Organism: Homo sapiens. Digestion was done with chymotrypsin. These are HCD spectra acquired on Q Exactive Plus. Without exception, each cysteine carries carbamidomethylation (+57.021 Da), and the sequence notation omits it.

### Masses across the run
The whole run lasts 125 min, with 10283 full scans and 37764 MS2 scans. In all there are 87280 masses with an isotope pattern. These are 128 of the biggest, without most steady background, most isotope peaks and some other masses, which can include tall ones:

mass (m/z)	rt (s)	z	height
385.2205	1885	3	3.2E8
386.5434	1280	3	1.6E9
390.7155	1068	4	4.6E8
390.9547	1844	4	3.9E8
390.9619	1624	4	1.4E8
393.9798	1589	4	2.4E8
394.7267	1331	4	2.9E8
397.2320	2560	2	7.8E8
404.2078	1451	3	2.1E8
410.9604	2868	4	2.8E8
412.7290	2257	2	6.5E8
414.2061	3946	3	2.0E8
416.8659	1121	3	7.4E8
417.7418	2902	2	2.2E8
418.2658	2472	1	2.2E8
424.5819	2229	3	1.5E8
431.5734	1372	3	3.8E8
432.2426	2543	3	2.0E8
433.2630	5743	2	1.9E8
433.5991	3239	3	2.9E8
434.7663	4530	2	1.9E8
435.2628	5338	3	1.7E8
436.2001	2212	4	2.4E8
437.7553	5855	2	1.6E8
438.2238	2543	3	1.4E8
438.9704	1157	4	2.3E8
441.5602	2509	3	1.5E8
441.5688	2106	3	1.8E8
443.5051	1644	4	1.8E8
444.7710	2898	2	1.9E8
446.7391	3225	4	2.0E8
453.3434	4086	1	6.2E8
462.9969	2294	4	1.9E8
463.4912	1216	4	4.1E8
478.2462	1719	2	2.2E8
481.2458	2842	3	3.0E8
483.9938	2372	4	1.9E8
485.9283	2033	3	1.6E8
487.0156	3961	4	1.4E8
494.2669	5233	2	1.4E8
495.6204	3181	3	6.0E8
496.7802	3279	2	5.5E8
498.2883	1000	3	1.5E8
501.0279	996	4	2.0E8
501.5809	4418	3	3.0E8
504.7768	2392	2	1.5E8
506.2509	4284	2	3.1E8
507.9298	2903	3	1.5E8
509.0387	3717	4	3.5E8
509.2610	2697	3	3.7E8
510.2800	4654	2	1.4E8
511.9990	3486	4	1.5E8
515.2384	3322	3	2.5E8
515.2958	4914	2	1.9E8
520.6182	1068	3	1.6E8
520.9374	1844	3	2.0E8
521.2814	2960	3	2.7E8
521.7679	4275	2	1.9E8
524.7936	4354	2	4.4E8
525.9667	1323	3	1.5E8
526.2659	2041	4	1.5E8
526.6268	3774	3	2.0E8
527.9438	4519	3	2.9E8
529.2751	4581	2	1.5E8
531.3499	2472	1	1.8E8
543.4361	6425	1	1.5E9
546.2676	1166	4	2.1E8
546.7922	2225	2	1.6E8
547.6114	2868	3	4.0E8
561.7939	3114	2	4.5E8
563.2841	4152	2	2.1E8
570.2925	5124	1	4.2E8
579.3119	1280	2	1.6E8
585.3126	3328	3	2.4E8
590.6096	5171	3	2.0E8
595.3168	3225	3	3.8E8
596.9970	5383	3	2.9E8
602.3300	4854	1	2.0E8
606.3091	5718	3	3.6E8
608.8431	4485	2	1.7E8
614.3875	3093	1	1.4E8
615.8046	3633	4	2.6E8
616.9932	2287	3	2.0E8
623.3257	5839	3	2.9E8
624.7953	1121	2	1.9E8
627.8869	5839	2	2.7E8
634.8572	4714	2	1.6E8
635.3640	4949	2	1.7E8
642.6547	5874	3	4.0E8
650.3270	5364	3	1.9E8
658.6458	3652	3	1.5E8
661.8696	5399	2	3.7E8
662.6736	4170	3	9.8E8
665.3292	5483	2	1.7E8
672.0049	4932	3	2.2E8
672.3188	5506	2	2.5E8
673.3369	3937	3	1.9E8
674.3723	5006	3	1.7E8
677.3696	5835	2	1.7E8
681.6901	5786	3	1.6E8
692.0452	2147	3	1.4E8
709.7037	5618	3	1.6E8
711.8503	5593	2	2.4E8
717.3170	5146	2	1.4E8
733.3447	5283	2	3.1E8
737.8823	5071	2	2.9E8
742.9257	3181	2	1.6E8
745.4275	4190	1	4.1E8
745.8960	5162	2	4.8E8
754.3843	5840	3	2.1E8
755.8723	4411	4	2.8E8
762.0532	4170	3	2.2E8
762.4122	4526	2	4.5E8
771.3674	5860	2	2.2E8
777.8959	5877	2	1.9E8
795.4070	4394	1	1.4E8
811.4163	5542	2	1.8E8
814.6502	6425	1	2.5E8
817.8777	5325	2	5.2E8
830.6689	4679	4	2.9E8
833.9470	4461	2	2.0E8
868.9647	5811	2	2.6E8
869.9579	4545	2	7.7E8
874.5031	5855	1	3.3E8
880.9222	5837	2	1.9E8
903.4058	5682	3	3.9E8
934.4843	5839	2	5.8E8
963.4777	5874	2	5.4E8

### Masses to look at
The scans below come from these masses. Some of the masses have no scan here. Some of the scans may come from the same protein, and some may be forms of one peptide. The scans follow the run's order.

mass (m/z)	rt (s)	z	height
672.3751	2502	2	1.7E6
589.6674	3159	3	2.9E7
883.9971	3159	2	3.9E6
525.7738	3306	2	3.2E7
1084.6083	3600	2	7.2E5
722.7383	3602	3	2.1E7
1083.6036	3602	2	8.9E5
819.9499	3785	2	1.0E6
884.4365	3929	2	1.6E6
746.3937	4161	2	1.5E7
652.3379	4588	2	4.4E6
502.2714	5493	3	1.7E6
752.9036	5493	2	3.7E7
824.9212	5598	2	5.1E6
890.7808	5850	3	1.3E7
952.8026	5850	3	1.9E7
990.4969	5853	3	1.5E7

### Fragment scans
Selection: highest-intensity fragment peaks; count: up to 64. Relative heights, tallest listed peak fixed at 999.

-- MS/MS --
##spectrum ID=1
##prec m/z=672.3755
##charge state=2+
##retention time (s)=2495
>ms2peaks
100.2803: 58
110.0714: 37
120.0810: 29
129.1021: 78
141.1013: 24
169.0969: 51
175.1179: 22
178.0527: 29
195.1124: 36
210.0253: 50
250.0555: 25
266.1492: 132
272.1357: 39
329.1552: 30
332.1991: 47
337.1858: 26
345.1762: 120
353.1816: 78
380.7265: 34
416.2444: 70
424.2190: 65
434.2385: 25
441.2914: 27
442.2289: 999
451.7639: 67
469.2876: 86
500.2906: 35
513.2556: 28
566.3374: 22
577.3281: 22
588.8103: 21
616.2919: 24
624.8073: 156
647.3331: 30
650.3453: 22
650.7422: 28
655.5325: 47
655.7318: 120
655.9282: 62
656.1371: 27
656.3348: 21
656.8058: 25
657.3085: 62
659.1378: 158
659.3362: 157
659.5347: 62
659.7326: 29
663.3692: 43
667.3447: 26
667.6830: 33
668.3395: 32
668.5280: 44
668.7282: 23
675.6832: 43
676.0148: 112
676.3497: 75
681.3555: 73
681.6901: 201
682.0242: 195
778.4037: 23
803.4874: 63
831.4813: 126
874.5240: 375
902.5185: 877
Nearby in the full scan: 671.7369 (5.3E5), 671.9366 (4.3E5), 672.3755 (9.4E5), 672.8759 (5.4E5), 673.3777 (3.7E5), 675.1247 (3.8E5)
Peak labels: 345.1762 y4, 442.2289 y5, 681.3555 y8, 778.4037 y9, 469.2876 b5, 566.3374 b6, 332.1991 b7²⁺, 380.7265 b8²⁺, 831.4813 b9, 416.2444 b9²⁺, 902.5185 b10, 451.7639 b10²⁺, 500.2906 b11²⁺, 424.2190 y5-H2O, 441.2914 a5, 803.4874 a9, 874.5240 a10, 663.3692 parent-H2O²⁺, 141.1013 int AP-CO, 169.0969 int AP, 195.1124 int PP, 266.1492 int APP, 337.1858 int AAPP, 353.1816 int PPAS, 434.2385 int PPPAA
Best match: GLRAAPPPAAPPASA (confidence 99%)

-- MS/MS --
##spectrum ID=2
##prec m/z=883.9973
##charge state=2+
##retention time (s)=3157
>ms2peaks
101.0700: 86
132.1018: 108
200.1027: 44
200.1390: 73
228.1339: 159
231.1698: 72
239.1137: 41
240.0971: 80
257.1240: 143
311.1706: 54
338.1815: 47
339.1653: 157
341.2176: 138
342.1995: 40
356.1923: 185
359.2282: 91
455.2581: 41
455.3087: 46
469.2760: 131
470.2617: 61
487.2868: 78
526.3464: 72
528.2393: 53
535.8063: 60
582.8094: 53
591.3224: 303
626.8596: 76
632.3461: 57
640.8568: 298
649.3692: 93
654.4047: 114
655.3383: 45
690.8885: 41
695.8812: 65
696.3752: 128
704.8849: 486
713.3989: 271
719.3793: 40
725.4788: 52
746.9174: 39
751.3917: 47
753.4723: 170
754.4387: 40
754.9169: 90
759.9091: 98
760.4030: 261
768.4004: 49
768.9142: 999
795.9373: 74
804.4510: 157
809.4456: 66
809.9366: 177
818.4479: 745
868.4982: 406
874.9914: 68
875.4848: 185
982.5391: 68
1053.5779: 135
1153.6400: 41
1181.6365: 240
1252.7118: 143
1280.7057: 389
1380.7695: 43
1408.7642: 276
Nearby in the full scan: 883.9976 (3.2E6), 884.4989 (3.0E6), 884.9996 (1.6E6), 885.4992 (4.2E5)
Peak labels: 132.1018 y1, 231.1698 y2, 359.2282 y3, 487.2868 y4, 455.3087 b4, 526.3464 b5, 654.4047 b6, 753.4723 b7, 868.4982 b8, 982.5391 b10, 1053.5779 b11, 1181.6365 b12, 591.3224 b12²⁺, 1280.7057 b13, 640.8568 b13²⁺, 1408.7642 b14, 704.8849 b14²⁺, 768.9142 b15²⁺, 818.4479 b16²⁺, 341.2176 y3-H2O, 342.1995 y3-NH3, 469.2760 y4-H2O, 470.2617 y4-NH3, 582.8094 b12-NH3²⁺, 632.3461 b13-NH3²⁺, 695.8812 b14-H2O²⁺, 696.3752 b14-NH3²⁺, 759.9091 b15-H2O²⁺, 760.4030 b15-NH3²⁺, 809.4456 b16-H2O²⁺, 809.9366 b16-NH3²⁺, 725.4788 a7, 1153.6400 a12, 1252.7118 a13, 1380.7695 a14, 874.9914 parent-H2O²⁺, 875.4848 parent-NH3²⁺, 200.1027 int AQ, 200.1390 int QV-CO, 228.1339 int QV, 257.1240 int QQ, 356.1923 int QVQ, 455.2581 int VQQV, 101.0700 Imm-Q
Best match: KRVAAQVDGGAQVQQVL (confidence 99%)

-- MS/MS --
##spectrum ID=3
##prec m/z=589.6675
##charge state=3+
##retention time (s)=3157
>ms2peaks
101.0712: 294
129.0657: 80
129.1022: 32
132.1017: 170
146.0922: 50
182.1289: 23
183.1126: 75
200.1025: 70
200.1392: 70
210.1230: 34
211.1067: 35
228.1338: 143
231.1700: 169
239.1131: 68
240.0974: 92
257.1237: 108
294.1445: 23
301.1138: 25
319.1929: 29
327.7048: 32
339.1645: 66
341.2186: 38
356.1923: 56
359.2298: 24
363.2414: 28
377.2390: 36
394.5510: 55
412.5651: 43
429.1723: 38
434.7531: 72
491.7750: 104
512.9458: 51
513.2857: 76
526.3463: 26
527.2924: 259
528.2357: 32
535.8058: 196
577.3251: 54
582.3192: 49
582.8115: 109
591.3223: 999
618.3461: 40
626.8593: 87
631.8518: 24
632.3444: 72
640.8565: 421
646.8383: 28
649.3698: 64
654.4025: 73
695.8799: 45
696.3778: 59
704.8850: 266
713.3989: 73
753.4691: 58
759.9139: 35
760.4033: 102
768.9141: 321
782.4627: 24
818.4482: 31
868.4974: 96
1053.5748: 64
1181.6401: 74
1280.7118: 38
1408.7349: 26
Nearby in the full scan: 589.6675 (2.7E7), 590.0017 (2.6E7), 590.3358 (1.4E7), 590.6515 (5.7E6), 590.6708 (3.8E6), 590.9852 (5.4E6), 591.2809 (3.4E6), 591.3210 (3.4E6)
Same neutral mass as scan 2, in a different charge state and at about the same time. Shared peaks include that scan's b13, b13²⁺, b14²⁺, b15²⁺, b16²⁺, y1, y2 and y3.
Peak labels: 132.1017 y1, 231.1700 y2, 359.2298 y3, 526.3463 b5, 654.4025 b6, 327.7048 b6²⁺, 753.4691 b7, 377.2390 b7²⁺, 868.4974 b8, 434.7531 b8²⁺, 491.7750 b10²⁺, 1053.5748 b11, 527.2924 b11²⁺, 1181.6401 b12, 591.3223 b12²⁺, 1280.7118 b13, 640.8565 b13²⁺, 704.8850 b14²⁺, 768.9141 b15²⁺, 818.4482 b16²⁺, 341.2186 y3-H2O, 319.1929 b6-NH3²⁺, 582.3192 b12-H2O²⁺, 582.8115 b12-NH3²⁺, 631.8518 b13-H2O²⁺, 632.3444 b13-NH3²⁺, 695.8799 b14-H2O²⁺, 696.3778 b14-NH3²⁺, 759.9139 b15-H2O²⁺, 760.4033 b15-NH3²⁺, 129.0657 int GA, 200.1025 int AQ, 200.1392 int QV-CO, 228.1338 int QV, 257.1237 int QQ, 301.1138 int DGGA, 356.1923 int QVQ, 101.0712 Imm-Q
Best match: KRVAAQVDGGAQVQQVL (confidence 99%)

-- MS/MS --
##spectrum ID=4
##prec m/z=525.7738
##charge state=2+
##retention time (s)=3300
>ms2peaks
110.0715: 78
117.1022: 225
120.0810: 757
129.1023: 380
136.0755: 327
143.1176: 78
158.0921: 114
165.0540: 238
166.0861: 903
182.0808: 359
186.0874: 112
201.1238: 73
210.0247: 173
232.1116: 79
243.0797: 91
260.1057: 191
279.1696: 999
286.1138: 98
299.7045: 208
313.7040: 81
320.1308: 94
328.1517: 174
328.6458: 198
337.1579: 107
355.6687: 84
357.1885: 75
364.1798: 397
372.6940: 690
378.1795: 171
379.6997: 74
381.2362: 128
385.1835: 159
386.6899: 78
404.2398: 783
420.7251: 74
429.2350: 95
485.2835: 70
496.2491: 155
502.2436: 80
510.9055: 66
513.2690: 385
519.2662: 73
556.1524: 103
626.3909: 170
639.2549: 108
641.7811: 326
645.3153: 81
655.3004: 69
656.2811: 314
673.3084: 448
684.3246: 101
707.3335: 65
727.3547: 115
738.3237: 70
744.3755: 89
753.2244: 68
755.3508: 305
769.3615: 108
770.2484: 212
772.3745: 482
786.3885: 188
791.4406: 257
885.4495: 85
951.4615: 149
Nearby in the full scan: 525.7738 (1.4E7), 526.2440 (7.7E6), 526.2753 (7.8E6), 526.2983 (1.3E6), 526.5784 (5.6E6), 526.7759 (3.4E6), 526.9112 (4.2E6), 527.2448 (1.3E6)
Peak labels: 166.0861 y1, 279.1696 y2, 791.4406 y7, 951.4615 y8, 260.1057 b2, 502.2436 b4, 673.3084 b6, 337.1579 b6²⁺, 772.3745 b7, 386.6899 b7²⁺, 885.4495 b8, 655.3004 b6-H2O, 656.2811 b6-NH3, 328.1517 b6-H2O²⁺, 328.6458 b6-NH3²⁺, 755.3508 b7-NH3, 378.1795 b7-NH3²⁺, 232.1116 a2, 645.3153 a6, 744.3755 a7, 286.1138 int NNG, 357.1885 int KNN, 385.1835 int NNGV, 120.0810 Imm-F
Best match: VCKNNGVLF (confidence 99%)

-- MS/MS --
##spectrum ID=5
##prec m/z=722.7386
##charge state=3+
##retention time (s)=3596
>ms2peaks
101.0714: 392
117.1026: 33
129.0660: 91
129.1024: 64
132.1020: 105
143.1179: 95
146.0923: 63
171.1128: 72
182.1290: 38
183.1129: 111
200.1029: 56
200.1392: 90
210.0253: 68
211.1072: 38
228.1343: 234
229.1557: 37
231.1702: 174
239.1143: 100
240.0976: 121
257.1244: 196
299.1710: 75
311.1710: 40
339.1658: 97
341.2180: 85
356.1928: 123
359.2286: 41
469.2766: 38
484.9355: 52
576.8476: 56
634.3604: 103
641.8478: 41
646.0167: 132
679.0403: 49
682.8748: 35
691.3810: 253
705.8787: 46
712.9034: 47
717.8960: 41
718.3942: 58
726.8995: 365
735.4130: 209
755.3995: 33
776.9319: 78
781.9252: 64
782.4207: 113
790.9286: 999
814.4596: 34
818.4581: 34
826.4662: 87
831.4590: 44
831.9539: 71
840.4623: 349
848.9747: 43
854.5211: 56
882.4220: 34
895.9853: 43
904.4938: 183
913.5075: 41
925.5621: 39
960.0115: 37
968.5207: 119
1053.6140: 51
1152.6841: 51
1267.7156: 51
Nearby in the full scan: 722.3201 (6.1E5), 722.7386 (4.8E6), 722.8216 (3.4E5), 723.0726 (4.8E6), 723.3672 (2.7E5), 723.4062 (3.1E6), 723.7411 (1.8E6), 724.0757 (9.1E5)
Relative to scan 3, this peptide measures about 399.21 Da heavier. Recurring here: that scan's y1, y2 and y3. Moved by the same mass, divided by the ion's charge: that scan's b5 to 925.5621 (b9 here), b6 to 1053.6140 (b10 here), b7 to 1152.6841 (b11 here), b7²⁺ to 576.8476 (b11²⁺ here), b8 to 1267.7156 (b12 here).
Peak labels: 132.1020 y1, 231.1702 y2, 359.2286 y3, 171.1128 b2, 299.1710 b3, 854.5211 b8, 925.5621 b9, 1053.6140 b10, 1152.6841 b11, 576.8476 b11²⁺, 1267.7156 b12, 634.3604 b12²⁺, 691.3810 b14²⁺, 726.8995 b15²⁺, 790.9286 b16²⁺, 840.4623 b17²⁺, 904.4938 b18²⁺, 968.5207 b19²⁺, 341.2180 y3-H2O, 469.2766 y4-H2O, 717.8960 b15-H2O²⁺, 781.9252 b16-H2O²⁺, 782.4207 b16-NH3²⁺, 831.4590 b17-H2O²⁺, 831.9539 b17-NH3²⁺, 895.9853 b18-NH3²⁺, 960.0115 b19-NH3²⁺, 143.1179 a2, 129.0660 int GA, 200.1029 int AQ, 200.1392 int VQ-CO, 228.1343 int VQ, 257.1244 int QQ, 356.1928 int QVQ, 101.0714 Imm-Q, 718.3942 b15-H2O²⁺ isotope
Best match: AVQTKRVAAQVDGGAQVQQVL (confidence 99%)

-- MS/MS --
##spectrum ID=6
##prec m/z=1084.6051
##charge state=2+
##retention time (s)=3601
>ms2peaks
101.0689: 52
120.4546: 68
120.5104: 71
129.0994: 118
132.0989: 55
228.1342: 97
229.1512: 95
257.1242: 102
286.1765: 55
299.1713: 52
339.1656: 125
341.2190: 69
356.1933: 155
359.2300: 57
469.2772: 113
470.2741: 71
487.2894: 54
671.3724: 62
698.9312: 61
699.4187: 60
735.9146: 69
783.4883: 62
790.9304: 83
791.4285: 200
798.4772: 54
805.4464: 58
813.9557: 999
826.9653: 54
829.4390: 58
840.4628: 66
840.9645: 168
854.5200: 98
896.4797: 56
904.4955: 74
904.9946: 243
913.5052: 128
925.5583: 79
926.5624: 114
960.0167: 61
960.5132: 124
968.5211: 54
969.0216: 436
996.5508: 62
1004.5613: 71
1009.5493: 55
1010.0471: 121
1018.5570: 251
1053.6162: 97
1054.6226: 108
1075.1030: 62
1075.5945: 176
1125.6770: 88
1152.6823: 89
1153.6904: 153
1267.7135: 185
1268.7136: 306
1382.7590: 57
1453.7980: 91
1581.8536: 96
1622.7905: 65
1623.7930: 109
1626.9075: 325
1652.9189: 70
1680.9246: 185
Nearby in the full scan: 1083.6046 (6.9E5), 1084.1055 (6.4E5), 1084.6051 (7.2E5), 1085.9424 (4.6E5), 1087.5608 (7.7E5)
Peak labels: 359.2300 y3, 487.2894 y4, 299.1713 b3, 783.4883 b7, 854.5200 b8, 925.5583 b9, 1053.6162 b10, 1152.6823 b11, 1267.7135 b12, 790.9304 b16²⁺, 840.4628 b17²⁺, 904.4955 b18²⁺, 968.5211 b19²⁺, 341.2190 y3-H2O, 469.2772 y4-H2O, 960.0167 b19-NH3²⁺, 1009.5493 b20-NH3²⁺, 791.4285 b16²⁺ isotope, 840.9645 b17²⁺ isotope, 904.9946 b18²⁺ isotope, 926.5624 b9 isotope, 960.5132 b19-NH3²⁺ isotope, 969.0216 b19²⁺ isotope, 1010.0471 b20-NH3²⁺ isotope, 1054.6226 b10 isotope, 1153.6904 b11 isotope, 1268.7136 b12 isotope
Best match: AVQTKRVAAQVDGGAQVQQVL as its M+2 isotope (confidence 60%) / AVQTKRVAAQVDGGAQ[+0.9840]VQQVL as its M+1 isotope (confidence 35%)

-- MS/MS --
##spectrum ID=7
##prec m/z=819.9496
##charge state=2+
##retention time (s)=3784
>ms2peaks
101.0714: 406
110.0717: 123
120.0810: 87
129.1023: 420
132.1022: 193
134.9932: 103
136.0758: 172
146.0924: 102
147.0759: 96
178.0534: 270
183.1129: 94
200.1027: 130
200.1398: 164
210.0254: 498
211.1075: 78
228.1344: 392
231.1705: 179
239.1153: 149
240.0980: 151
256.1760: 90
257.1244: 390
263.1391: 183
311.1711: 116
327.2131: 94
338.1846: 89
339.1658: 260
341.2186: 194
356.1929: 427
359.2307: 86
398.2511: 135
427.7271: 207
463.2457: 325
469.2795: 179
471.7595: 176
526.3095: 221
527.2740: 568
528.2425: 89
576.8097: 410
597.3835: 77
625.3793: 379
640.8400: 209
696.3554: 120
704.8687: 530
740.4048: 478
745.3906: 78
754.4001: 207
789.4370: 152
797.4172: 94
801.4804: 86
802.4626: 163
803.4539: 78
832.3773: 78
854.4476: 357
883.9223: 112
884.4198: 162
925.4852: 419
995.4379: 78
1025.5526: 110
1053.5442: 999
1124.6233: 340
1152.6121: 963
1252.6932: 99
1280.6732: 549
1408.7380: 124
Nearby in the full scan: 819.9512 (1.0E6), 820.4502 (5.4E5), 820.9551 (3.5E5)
Against scan 2, the neutral mass is about 128.10 Da lighter. Recurring here: scan 2's y1, y2 and y3. Moved by the same mass: that scan's b4 to 327.2131 (b3 here), b5 to 398.2511 (b4 here), b6 to 526.3095 (b5 here), b7 to 625.3793 (b6 here), b8 to 740.4048 (b7 here).
Peak labels: 132.1022 y1, 231.1705 y2, 359.2307 y3, 256.1760 b2, 327.2131 b3, 398.2511 b4, 526.3095 b5, 625.3793 b6, 740.4048 b7, 854.4476 b9, 427.7271 b9²⁺, 925.4852 b10, 463.2457 b10²⁺, 1053.5442 b11, 527.2740 b11²⁺, 1152.6121 b12, 576.8097 b12²⁺, 1280.6732 b13, 640.8400 b13²⁺, 1408.7380 b14, 704.8687 b14²⁺, 754.4001 b15²⁺, 341.2186 y3-H2O, 469.2795 y4-H2O, 696.3554 b14-NH3²⁺, 745.3906 b15-H2O²⁺, 597.3835 a6, 1025.5526 a11, 1124.6233 a12, 200.1027 int AQ, 200.1398 int QV-CO, 228.1344 int QV, 257.1244 int QQ, 356.1929 int QVQ, 101.0714 Imm-Q
Best match: RVAAQVDGGAQVQQVL (confidence 99%)

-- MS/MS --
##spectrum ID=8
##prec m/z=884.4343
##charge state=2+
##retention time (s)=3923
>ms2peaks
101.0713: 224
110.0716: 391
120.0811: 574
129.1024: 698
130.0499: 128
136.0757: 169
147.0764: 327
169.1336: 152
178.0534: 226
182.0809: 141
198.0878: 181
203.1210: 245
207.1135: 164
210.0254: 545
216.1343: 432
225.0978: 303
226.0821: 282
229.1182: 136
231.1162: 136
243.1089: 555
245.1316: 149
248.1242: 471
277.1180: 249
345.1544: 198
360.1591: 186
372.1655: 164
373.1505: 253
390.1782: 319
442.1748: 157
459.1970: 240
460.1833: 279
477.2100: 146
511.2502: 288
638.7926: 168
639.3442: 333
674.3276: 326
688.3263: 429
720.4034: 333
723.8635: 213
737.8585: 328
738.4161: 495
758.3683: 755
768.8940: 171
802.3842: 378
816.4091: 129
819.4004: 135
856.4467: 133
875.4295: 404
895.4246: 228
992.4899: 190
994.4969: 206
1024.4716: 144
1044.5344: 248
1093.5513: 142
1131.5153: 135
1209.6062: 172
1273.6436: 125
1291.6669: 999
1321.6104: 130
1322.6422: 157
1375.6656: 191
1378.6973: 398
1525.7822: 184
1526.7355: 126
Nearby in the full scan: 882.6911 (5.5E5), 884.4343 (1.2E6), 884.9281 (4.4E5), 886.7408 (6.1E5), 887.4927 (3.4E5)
Peak labels: 147.0764 y1, 248.1242 y2, 758.3683 y7, 895.4246 y8, 994.4969 y9, 1291.6669 y12, 1378.6973 y13, 243.1089 b2, 390.1782 b3, 477.2100 b4, 130.0499 y1-NH3, 1273.6436 y12-H2O, 225.0978 b2-H2O, 226.0821 b2-NH3, 372.1655 b3-H2O, 373.1505 b3-NH3, 459.1970 b4-H2O, 460.1833 b4-NH3, 992.4899 b9-H2O, 1375.6656 b13-NH3, 101.0713 a1, 875.4295 parent-H2O²⁺, 229.1182 int DL, 511.2502 int PGDLQ, 110.0716 Imm-H, 120.0811 Imm-F
Best match: QNFSPTVVHPGDLQTQ (confidence 99%)

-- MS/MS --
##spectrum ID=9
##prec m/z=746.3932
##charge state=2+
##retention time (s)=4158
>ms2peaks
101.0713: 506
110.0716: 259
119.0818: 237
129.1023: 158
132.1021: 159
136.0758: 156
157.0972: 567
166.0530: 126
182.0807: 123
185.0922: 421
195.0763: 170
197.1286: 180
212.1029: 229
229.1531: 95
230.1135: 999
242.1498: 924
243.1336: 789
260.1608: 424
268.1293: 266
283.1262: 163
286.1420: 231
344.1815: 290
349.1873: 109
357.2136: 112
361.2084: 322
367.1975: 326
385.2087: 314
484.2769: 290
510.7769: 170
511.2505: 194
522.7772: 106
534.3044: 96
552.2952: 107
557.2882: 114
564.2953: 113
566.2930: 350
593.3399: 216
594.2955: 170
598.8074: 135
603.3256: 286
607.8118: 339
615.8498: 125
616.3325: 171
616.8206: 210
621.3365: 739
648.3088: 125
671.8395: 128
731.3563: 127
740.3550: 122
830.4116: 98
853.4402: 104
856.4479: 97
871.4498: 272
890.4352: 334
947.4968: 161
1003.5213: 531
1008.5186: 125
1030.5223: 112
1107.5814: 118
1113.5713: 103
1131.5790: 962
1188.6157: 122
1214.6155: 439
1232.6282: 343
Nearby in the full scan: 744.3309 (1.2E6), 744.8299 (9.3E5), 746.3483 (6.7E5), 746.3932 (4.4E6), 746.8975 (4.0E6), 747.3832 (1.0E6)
Peak labels: 132.1021 y1, 260.1608 y2, 361.2084 y3, 871.4498 y8, 1008.5186 y9, 1107.5814 y10, 185.0922 b2, 286.1420 b3, 385.2087 b4, 484.2769 b5, 621.3365 b6, 890.4352 b9, 1003.5213 b10, 1131.5790 b11, 566.2930 b11²⁺, 1232.6282 b12, 616.8206 b12²⁺, 242.1498 y2-H2O, 243.1336 y2-NH3, 344.1815 y3-NH3, 853.4402 y8-H2O, 268.1293 b3-H2O, 367.1975 b4-H2O, 603.3256 b6-H2O, 1113.5713 b11-H2O, 557.2882 b11-H2O²⁺, 1214.6155 b12-H2O, 607.8118 b12-H2O²⁺, 671.8395 b13-H2O²⁺, 157.0972 a2, 357.2136 a4, 593.3399 a6, 212.1029 int QT-H2O, 230.1135 int QT, 511.2505 int PGDLQ, 534.3044 int PTVVH, 101.0713 Imm-Q, 110.0716 Imm-H
Best match: SPTVVHPGDLQTQL (confidence 99%)

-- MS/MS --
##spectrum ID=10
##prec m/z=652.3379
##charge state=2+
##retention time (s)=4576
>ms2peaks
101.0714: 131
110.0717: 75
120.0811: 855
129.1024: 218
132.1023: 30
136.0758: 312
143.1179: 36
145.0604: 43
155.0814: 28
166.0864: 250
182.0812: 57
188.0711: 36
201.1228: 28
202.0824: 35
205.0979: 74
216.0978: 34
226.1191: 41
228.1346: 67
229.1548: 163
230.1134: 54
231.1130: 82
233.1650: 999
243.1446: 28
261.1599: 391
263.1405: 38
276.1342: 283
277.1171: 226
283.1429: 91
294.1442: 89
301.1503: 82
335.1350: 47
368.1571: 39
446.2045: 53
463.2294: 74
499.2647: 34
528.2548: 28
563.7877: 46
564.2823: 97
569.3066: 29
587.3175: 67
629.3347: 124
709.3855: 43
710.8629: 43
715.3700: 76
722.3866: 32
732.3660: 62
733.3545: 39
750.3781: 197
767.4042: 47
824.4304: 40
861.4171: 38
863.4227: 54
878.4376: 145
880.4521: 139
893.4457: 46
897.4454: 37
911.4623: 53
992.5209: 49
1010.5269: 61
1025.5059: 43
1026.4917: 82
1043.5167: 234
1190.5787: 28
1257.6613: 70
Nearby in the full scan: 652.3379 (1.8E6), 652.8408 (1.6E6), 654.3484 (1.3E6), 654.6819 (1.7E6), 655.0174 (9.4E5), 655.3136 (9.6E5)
Peak labels: 166.0864 y1, 294.1442 y2, 709.3855 y6, 880.4521 y8, 1043.5167 y9, 1190.5787 y10, 261.1599 b2, 824.4304 b7, 911.4623 b8, 1010.5269 b9, 276.1342 y2-H2O, 277.1171 y2-NH3, 863.4227 y8-NH3, 1025.5059 y9-H2O, 1026.4917 y9-NH3, 463.2294 b4-H2O, 893.4457 b8-H2O, 992.5209 b9-H2O, 233.1650 a2, 228.1346 int VQ, 243.1446 int NK, 335.1350 int YGN, 101.0714 Imm-Q, 120.0811 Imm-F, 136.0758 Imm-Y
Best match: LFYGNKTSVQF (confidence 99%)

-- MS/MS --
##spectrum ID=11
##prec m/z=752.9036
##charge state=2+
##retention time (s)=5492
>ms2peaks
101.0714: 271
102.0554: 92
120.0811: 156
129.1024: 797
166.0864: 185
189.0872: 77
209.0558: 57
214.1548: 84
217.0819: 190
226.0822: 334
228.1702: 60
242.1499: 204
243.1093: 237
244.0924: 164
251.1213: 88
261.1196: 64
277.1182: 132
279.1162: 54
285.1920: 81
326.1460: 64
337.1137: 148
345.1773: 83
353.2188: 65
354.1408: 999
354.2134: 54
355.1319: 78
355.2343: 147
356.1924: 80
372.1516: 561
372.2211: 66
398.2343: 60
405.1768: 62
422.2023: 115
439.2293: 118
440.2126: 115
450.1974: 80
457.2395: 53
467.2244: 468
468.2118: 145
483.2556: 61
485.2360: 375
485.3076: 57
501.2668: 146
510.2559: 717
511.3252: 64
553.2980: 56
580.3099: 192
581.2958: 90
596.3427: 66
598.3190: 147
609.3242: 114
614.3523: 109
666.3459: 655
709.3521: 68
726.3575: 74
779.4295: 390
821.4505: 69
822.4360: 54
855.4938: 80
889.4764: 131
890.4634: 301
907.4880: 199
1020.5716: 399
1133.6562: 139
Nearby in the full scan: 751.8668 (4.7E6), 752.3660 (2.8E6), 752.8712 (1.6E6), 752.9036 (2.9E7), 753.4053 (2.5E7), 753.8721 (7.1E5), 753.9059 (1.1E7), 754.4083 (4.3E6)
Peak labels: 166.0864 y1, 510.2559 y4, 609.3242 y5, 666.3459 y6, 779.4295 y7, 907.4880 y8, 1020.5716 y9, 1133.6562 y10, 244.0924 b2, 372.1516 b3, 485.2360 b4, 598.3190 b5, 277.1182 y2-H2O, 889.4764 y8-H2O, 890.4634 y8-NH3, 226.0822 b2-H2O, 354.1408 b3-H2O, 467.2244 b4-H2O, 468.2118 b4-NH3, 580.3099 b5-H2O, 581.2958 b5-NH3, 709.3521 b6-NH3, 821.4505 b7-H2O, 822.4360 b7-NH3, 102.0554 a1, 457.2395 a4, 189.0872 int SE-CO, 214.1548 int QL-CO, 217.0819 int SE, 228.1702 int VK, 242.1499 int QL, 243.1093 int NQ, 285.1920 int GVK, 345.1773 int KSE, 355.2343 int QLL, 356.1924 int NQL, 372.2211 int GVKS, 101.0714 Imm-Q, 120.0811 Imm-F
Best match: ENQLLQIGVKSEF (confidence 99%)

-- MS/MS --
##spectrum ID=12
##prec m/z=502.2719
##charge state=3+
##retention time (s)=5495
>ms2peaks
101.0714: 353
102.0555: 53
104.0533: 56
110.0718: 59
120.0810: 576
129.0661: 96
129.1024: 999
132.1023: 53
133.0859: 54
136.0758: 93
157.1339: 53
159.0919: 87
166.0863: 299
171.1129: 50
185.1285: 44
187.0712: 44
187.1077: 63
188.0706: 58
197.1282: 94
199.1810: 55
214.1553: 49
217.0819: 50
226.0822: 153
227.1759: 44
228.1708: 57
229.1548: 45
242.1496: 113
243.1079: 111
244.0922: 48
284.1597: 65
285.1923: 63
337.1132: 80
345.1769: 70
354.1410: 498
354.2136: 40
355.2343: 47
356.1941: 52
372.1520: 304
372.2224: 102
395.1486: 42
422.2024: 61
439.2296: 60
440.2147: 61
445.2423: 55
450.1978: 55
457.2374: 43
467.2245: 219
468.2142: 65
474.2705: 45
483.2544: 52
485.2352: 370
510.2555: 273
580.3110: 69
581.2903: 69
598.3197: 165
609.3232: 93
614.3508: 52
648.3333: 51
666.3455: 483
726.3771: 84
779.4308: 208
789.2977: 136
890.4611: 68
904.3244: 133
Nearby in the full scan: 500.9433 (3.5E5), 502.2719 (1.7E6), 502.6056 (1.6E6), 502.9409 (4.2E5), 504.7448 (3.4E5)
The same neutral mass as scan 11, at another charge and at about the same time. Recurring here: that scan's b3, b4, b5, y1, y4, y5, y6 and y7.
Peak labels: 166.0863 y1, 510.2555 y4, 609.3232 y5, 666.3455 y6, 779.4308 y7, 244.0922 b2, 372.1520 b3, 485.2352 b4, 598.3197 b5, 726.3771 b6, 648.3333 y6-H2O, 890.4611 y8-NH3, 445.2423 y8-H2O²⁺, 226.0822 b2-H2O, 354.1410 b3-H2O, 467.2245 b4-H2O, 580.3110 b5-H2O, 581.2903 b5-NH3, 102.0555 a1, 457.2374 a4, 171.1129 int IG, 199.1810 int LL-CO, 214.1553 int QL-CO, 217.0819 int SE, 227.1759 int LL, 228.1708 int VK, 242.1496 int QL, 243.1079 int NQ, 285.1923 int GVK, 345.1769 int KSE, 355.2343 int QLL, 356.1941 int NQL, 372.2224 int GVKS, 101.0714 Imm-Q, 120.0810 Imm-F
Best match: ENQLLQIGVKSEF (confidence 99%)

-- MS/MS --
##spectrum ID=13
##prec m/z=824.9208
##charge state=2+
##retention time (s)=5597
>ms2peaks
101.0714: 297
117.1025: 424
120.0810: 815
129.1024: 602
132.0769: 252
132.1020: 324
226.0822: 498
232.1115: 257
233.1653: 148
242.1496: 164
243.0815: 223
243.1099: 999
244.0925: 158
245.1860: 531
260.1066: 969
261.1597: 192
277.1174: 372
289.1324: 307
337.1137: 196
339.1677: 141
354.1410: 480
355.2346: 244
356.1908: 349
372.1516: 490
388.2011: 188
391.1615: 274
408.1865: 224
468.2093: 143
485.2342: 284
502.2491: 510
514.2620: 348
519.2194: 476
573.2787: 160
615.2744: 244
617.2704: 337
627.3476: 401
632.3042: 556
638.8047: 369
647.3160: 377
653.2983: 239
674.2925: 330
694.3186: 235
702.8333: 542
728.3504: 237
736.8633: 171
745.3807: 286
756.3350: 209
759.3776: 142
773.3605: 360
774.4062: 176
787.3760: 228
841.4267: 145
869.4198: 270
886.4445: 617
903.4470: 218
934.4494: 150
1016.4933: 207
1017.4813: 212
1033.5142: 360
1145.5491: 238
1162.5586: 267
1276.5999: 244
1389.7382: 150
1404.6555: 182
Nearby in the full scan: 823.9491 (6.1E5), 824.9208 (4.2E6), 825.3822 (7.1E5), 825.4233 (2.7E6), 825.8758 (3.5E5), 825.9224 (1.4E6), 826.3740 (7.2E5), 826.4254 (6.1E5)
Compared with scan 4, the neutral mass is about 598.29 Da heavier. Shared peaks include scan 4's b2 and b4. Shifted by that mass: that scan's y7 to 1389.7382 (y12 here).
Peak labels: 132.1020 y1, 245.1860 y2, 1389.7382 y12, 260.1066 b2, 388.2011 b3, 502.2491 b4, 617.2704 b5, 674.2925 b6, 773.3605 b7, 886.4445 b8, 1033.5142 b9, 1162.5586 b10, 1276.5999 b11, 638.8047 b11²⁺, 1404.6555 b12, 702.8333 b12²⁺, 759.3776 b13²⁺, 355.2346 y3-H2O, 756.3350 b7-NH3, 869.4198 b8-NH3, 1016.4933 b9-NH3, 694.3186 b12-NH3²⁺, 232.1115 a2, 226.0822 int EN-H2O, 233.1653 int LF-CO, 242.1496 int QL, 243.1099 int NQ, 244.0925 int EN, 261.1597 int LF, 277.1174 int FE, 289.1324 int CK, 354.1410 int ENQ-H2O, 356.1908 int NQL, 372.1516 int ENQ, 391.1615 int FEN, 485.2342 int ENQL, 519.2194 int FENQ, 101.0714 Imm-Q, 120.0810 Imm-F
Best match: VCKNN[+0.9840]GVLFENQLL (confidence 85%) / VCKN[+0.9840]NGVLFENQLL (confidence 15%)

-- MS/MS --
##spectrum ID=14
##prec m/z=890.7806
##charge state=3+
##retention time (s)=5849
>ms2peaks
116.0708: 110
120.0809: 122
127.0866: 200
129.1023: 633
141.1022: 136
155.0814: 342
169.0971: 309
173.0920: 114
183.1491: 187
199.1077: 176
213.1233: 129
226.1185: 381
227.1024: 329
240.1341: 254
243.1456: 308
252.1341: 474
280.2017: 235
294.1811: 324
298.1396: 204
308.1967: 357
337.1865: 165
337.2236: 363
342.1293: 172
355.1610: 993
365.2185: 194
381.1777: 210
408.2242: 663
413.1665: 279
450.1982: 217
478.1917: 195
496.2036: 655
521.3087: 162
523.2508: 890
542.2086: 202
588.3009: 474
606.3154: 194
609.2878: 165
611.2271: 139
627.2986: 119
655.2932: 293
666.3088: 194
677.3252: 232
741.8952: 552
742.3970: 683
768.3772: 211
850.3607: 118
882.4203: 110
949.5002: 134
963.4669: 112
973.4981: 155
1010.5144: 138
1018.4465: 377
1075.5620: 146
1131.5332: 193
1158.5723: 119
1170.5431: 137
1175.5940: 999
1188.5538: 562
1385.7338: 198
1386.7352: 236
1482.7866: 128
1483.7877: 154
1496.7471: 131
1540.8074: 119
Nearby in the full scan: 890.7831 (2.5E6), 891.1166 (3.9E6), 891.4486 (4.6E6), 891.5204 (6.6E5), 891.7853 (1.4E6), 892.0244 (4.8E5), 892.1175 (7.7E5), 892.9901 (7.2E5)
Peak labels: 294.1811 y2, 521.3087 y4, 949.5002 y8, 1175.5940 y10, 588.3009 y10²⁺, 1385.7338 y12, 1482.7866 y13, 741.8952 y13²⁺, 169.0971 b2, 337.1865 b4, 408.2242 b5, 523.2508 b6, 677.3252 b8, 1018.4465 b11, 1131.5332 b12, 1188.5538 b13, 1158.5723 y10-NH3, 1170.5431 b13-H2O, 141.1022 a2, 240.1341 int APA, 252.1341 int PGP, 298.1396 int PEA, 308.1967 int PPI, 342.1293 int PED, 355.1610 int PAAD, 365.2185 int IGPP, 381.1777 int PGPE, 413.1665 int PEAD, 496.2036 int PGPED, 542.2086 int PEADE, 609.2878 int PGPEDI, 655.2932 int PEADEL, 120.0809 Imm-F, 742.3970 y13²⁺ isotope, 1386.7352 y12 isotope, 1483.7877 y13 isotope
Best match: PAPAADPGPEDIGPPIPEADELLNKF (confidence 99%)

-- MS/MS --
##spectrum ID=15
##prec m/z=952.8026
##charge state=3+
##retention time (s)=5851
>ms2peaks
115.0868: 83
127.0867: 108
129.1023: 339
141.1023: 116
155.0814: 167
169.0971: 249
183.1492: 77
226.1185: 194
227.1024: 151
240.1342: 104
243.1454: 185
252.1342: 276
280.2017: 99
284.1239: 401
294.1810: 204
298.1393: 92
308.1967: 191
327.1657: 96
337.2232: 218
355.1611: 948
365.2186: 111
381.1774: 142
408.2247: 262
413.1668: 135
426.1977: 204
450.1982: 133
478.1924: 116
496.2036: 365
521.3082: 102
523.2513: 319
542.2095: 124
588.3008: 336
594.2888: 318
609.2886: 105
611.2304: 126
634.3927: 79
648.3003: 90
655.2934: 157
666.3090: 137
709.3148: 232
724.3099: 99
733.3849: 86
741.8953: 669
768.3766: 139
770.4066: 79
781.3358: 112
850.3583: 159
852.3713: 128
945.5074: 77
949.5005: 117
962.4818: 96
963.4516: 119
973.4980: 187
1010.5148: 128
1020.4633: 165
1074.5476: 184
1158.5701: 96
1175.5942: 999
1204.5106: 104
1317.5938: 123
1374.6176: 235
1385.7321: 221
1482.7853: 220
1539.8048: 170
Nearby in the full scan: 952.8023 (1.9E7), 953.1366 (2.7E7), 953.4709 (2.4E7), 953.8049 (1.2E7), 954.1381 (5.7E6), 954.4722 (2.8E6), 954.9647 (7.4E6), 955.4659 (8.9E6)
Relative to scan 14, this peptide measures about 186.07 Da heavier. The two peak together, so the shorter may have broken off the longer in the ion source. Shared peaks include that scan's y2, y4, y8, y10, y10²⁺, y12, y13 and y13²⁺. Moved by the same mass: scan 14's b2 to 355.1611 (b4 here), b4 to 523.2513 (b6 here), b5 to 594.2888 (b7 here), b6 to 709.3148 (b8 here), b11 to 1204.5106 (b13 here).
Peak labels: 294.1810 y2, 408.2247 y3, 521.3082 y4, 634.3927 y5, 949.5005 y8, 1175.5942 y10, 588.3008 y10²⁺, 1385.7321 y12, 1482.7853 y13, 741.8953 y13²⁺, 1539.8048 y14, 770.4066 y14²⁺, 1074.5476 y20²⁺, 284.1239 b3, 355.1611 b4, 523.2513 b6, 594.2888 b7, 709.3148 b8, 1204.5106 b13, 1317.5938 b14, 1374.6176 b15, 1158.5701 y10-NH3, 733.3849 y13-NH3²⁺, 327.1657 a4, 127.0867 int PG-CO, 141.1023 int PA-CO, 155.0814 int PG, 169.0971 int PA, 227.1024 int PE, 240.1342 int APA, 243.1454 int NK, 252.1342 int PGP, 298.1393 int PEA, 308.1967 int PPI, 365.2186 int IGPP, 381.1774 int DPAP, 413.1668 int PEAD, 496.2036 int PGPED, 542.2095 int PEADE, 609.2886 int PGPEDI, 655.2934 int PEADEL
Best match: ADPAPAADPGPEDIGPPIPEADELLNKF (confidence 98%)

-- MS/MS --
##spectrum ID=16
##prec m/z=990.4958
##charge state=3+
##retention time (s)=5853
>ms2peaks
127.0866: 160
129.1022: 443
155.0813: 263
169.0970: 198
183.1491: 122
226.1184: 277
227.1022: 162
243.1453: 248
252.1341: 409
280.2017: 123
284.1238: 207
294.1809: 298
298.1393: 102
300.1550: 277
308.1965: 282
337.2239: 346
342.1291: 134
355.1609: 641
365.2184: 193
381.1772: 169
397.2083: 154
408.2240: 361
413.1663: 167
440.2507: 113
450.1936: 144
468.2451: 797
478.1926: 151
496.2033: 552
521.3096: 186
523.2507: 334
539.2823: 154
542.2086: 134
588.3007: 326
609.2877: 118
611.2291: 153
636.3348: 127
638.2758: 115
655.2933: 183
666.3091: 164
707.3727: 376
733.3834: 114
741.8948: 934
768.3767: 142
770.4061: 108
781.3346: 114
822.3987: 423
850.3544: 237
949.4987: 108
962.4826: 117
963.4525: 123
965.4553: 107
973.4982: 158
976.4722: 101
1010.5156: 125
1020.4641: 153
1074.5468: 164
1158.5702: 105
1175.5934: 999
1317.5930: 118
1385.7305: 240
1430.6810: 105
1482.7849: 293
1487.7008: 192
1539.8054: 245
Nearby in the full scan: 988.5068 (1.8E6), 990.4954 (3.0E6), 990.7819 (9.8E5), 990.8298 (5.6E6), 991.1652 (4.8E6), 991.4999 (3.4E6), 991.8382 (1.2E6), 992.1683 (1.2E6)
Compared with scan 15, the neutral mass is about 113.08 Da heavier. Recurring here: that scan's y10, y10²⁺, y12, y13, y13²⁺, y14, y14²⁺ and y20²⁺. Moved by the same mass: scan 15's b3 to 397.2083 (b4 here), b4 to 468.2451 (b5 here), b6 to 636.3348 (b7 here), b7 to 707.3727 (b8 here), b8 to 822.3987 (b9 here).
Peak labels: 294.1809 y2, 408.2240 y3, 521.3096 y4, 949.4987 y8, 1175.5934 y10, 588.3007 y10²⁺, 1385.7305 y12, 1482.7849 y13, 741.8948 y13²⁺, 1539.8054 y14, 770.4061 y14²⁺, 1074.5468 y20²⁺, 300.1550 b3, 397.2083 b4, 468.2451 b5, 636.3348 b7, 707.3727 b8, 822.3987 b9, 976.4722 b11, 1317.5930 b14, 1430.6810 b15, 1487.7008 b16, 1158.5702 y10-NH3, 733.3834 y13-NH3²⁺, 440.2507 a5, 127.0866 int PG-CO, 155.0813 int PG, 169.0970 int PA, 227.1022 int PE, 243.1453 int NK, 252.1341 int PGP, 284.1238 int ADP, 298.1393 int PEA, 308.1965 int PPI, 342.1291 int PED, 355.1609 int ADPA, 365.2184 int IGPP, 381.1772 int DPAP, 413.1663 int PEAD, 496.2033 int PGPED, 523.2507 int PAPAAD, 542.2086 int PEADE, 609.2877 int PGPEDI, 655.2933 int PEADEL
Best match: LADPAPAADPGPEDIGPPIPEADELLNKF (confidence 99%)

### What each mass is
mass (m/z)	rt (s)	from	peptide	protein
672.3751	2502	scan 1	GLRAAPPPAAPPASA	AP2A1
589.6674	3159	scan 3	KRVAAQVDGGAQVQQVL	AP2A1
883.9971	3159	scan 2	KRVAAQVDGGAQVQQVL	AP2A1
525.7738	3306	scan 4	VCKNNGVLF	AP2A1 (or a close relative)
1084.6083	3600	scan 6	AVQTKRVAAQVDGGAQVQQVL as its M+2 isotope (uncertain)	AP2A1
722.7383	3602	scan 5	AVQTKRVAAQVDGGAQVQQVL	AP2A1
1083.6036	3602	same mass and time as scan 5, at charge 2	AVQTKRVAAQVDGGAQVQQVL	AP2A1
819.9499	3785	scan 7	RVAAQVDGGAQVQQVL	AP2A1
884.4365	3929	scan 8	QNFSPTVVHPGDLQTQ	AP2A1
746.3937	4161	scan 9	SPTVVHPGDLQTQL	AP2A1
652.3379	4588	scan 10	LFYGNKTSVQF	AP2A1
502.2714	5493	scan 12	ENQLLQIGVKSEF	AP2A1
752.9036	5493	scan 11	ENQLLQIGVKSEF	AP2A1
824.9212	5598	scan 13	VCKNN[+0.9840]GVLFENQLL (site uncertain)	AP2A1 (or a close relative)
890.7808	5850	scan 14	PAPAADPGPEDIGPPIPEADELLNKF	AP2A1
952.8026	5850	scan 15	ADPAPAADPGPEDIGPPIPEADELLNKF	AP2A1
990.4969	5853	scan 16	LADPAPAADPGPEDIGPPIPEADELLNKF	AP2A1

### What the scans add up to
- Scans 1, 2, 3, 4, 5, 6, 7, 8, 9, 10, 11, 12, 13, 14, 15 and 16: 13 peptides of AP-2 complex subunit alpha-1 (AP2A1, O95782). These scans cover residues 662-676, 719-769 and 778-826 of its 977 residues. 2 of the peptides could also come from a close relative.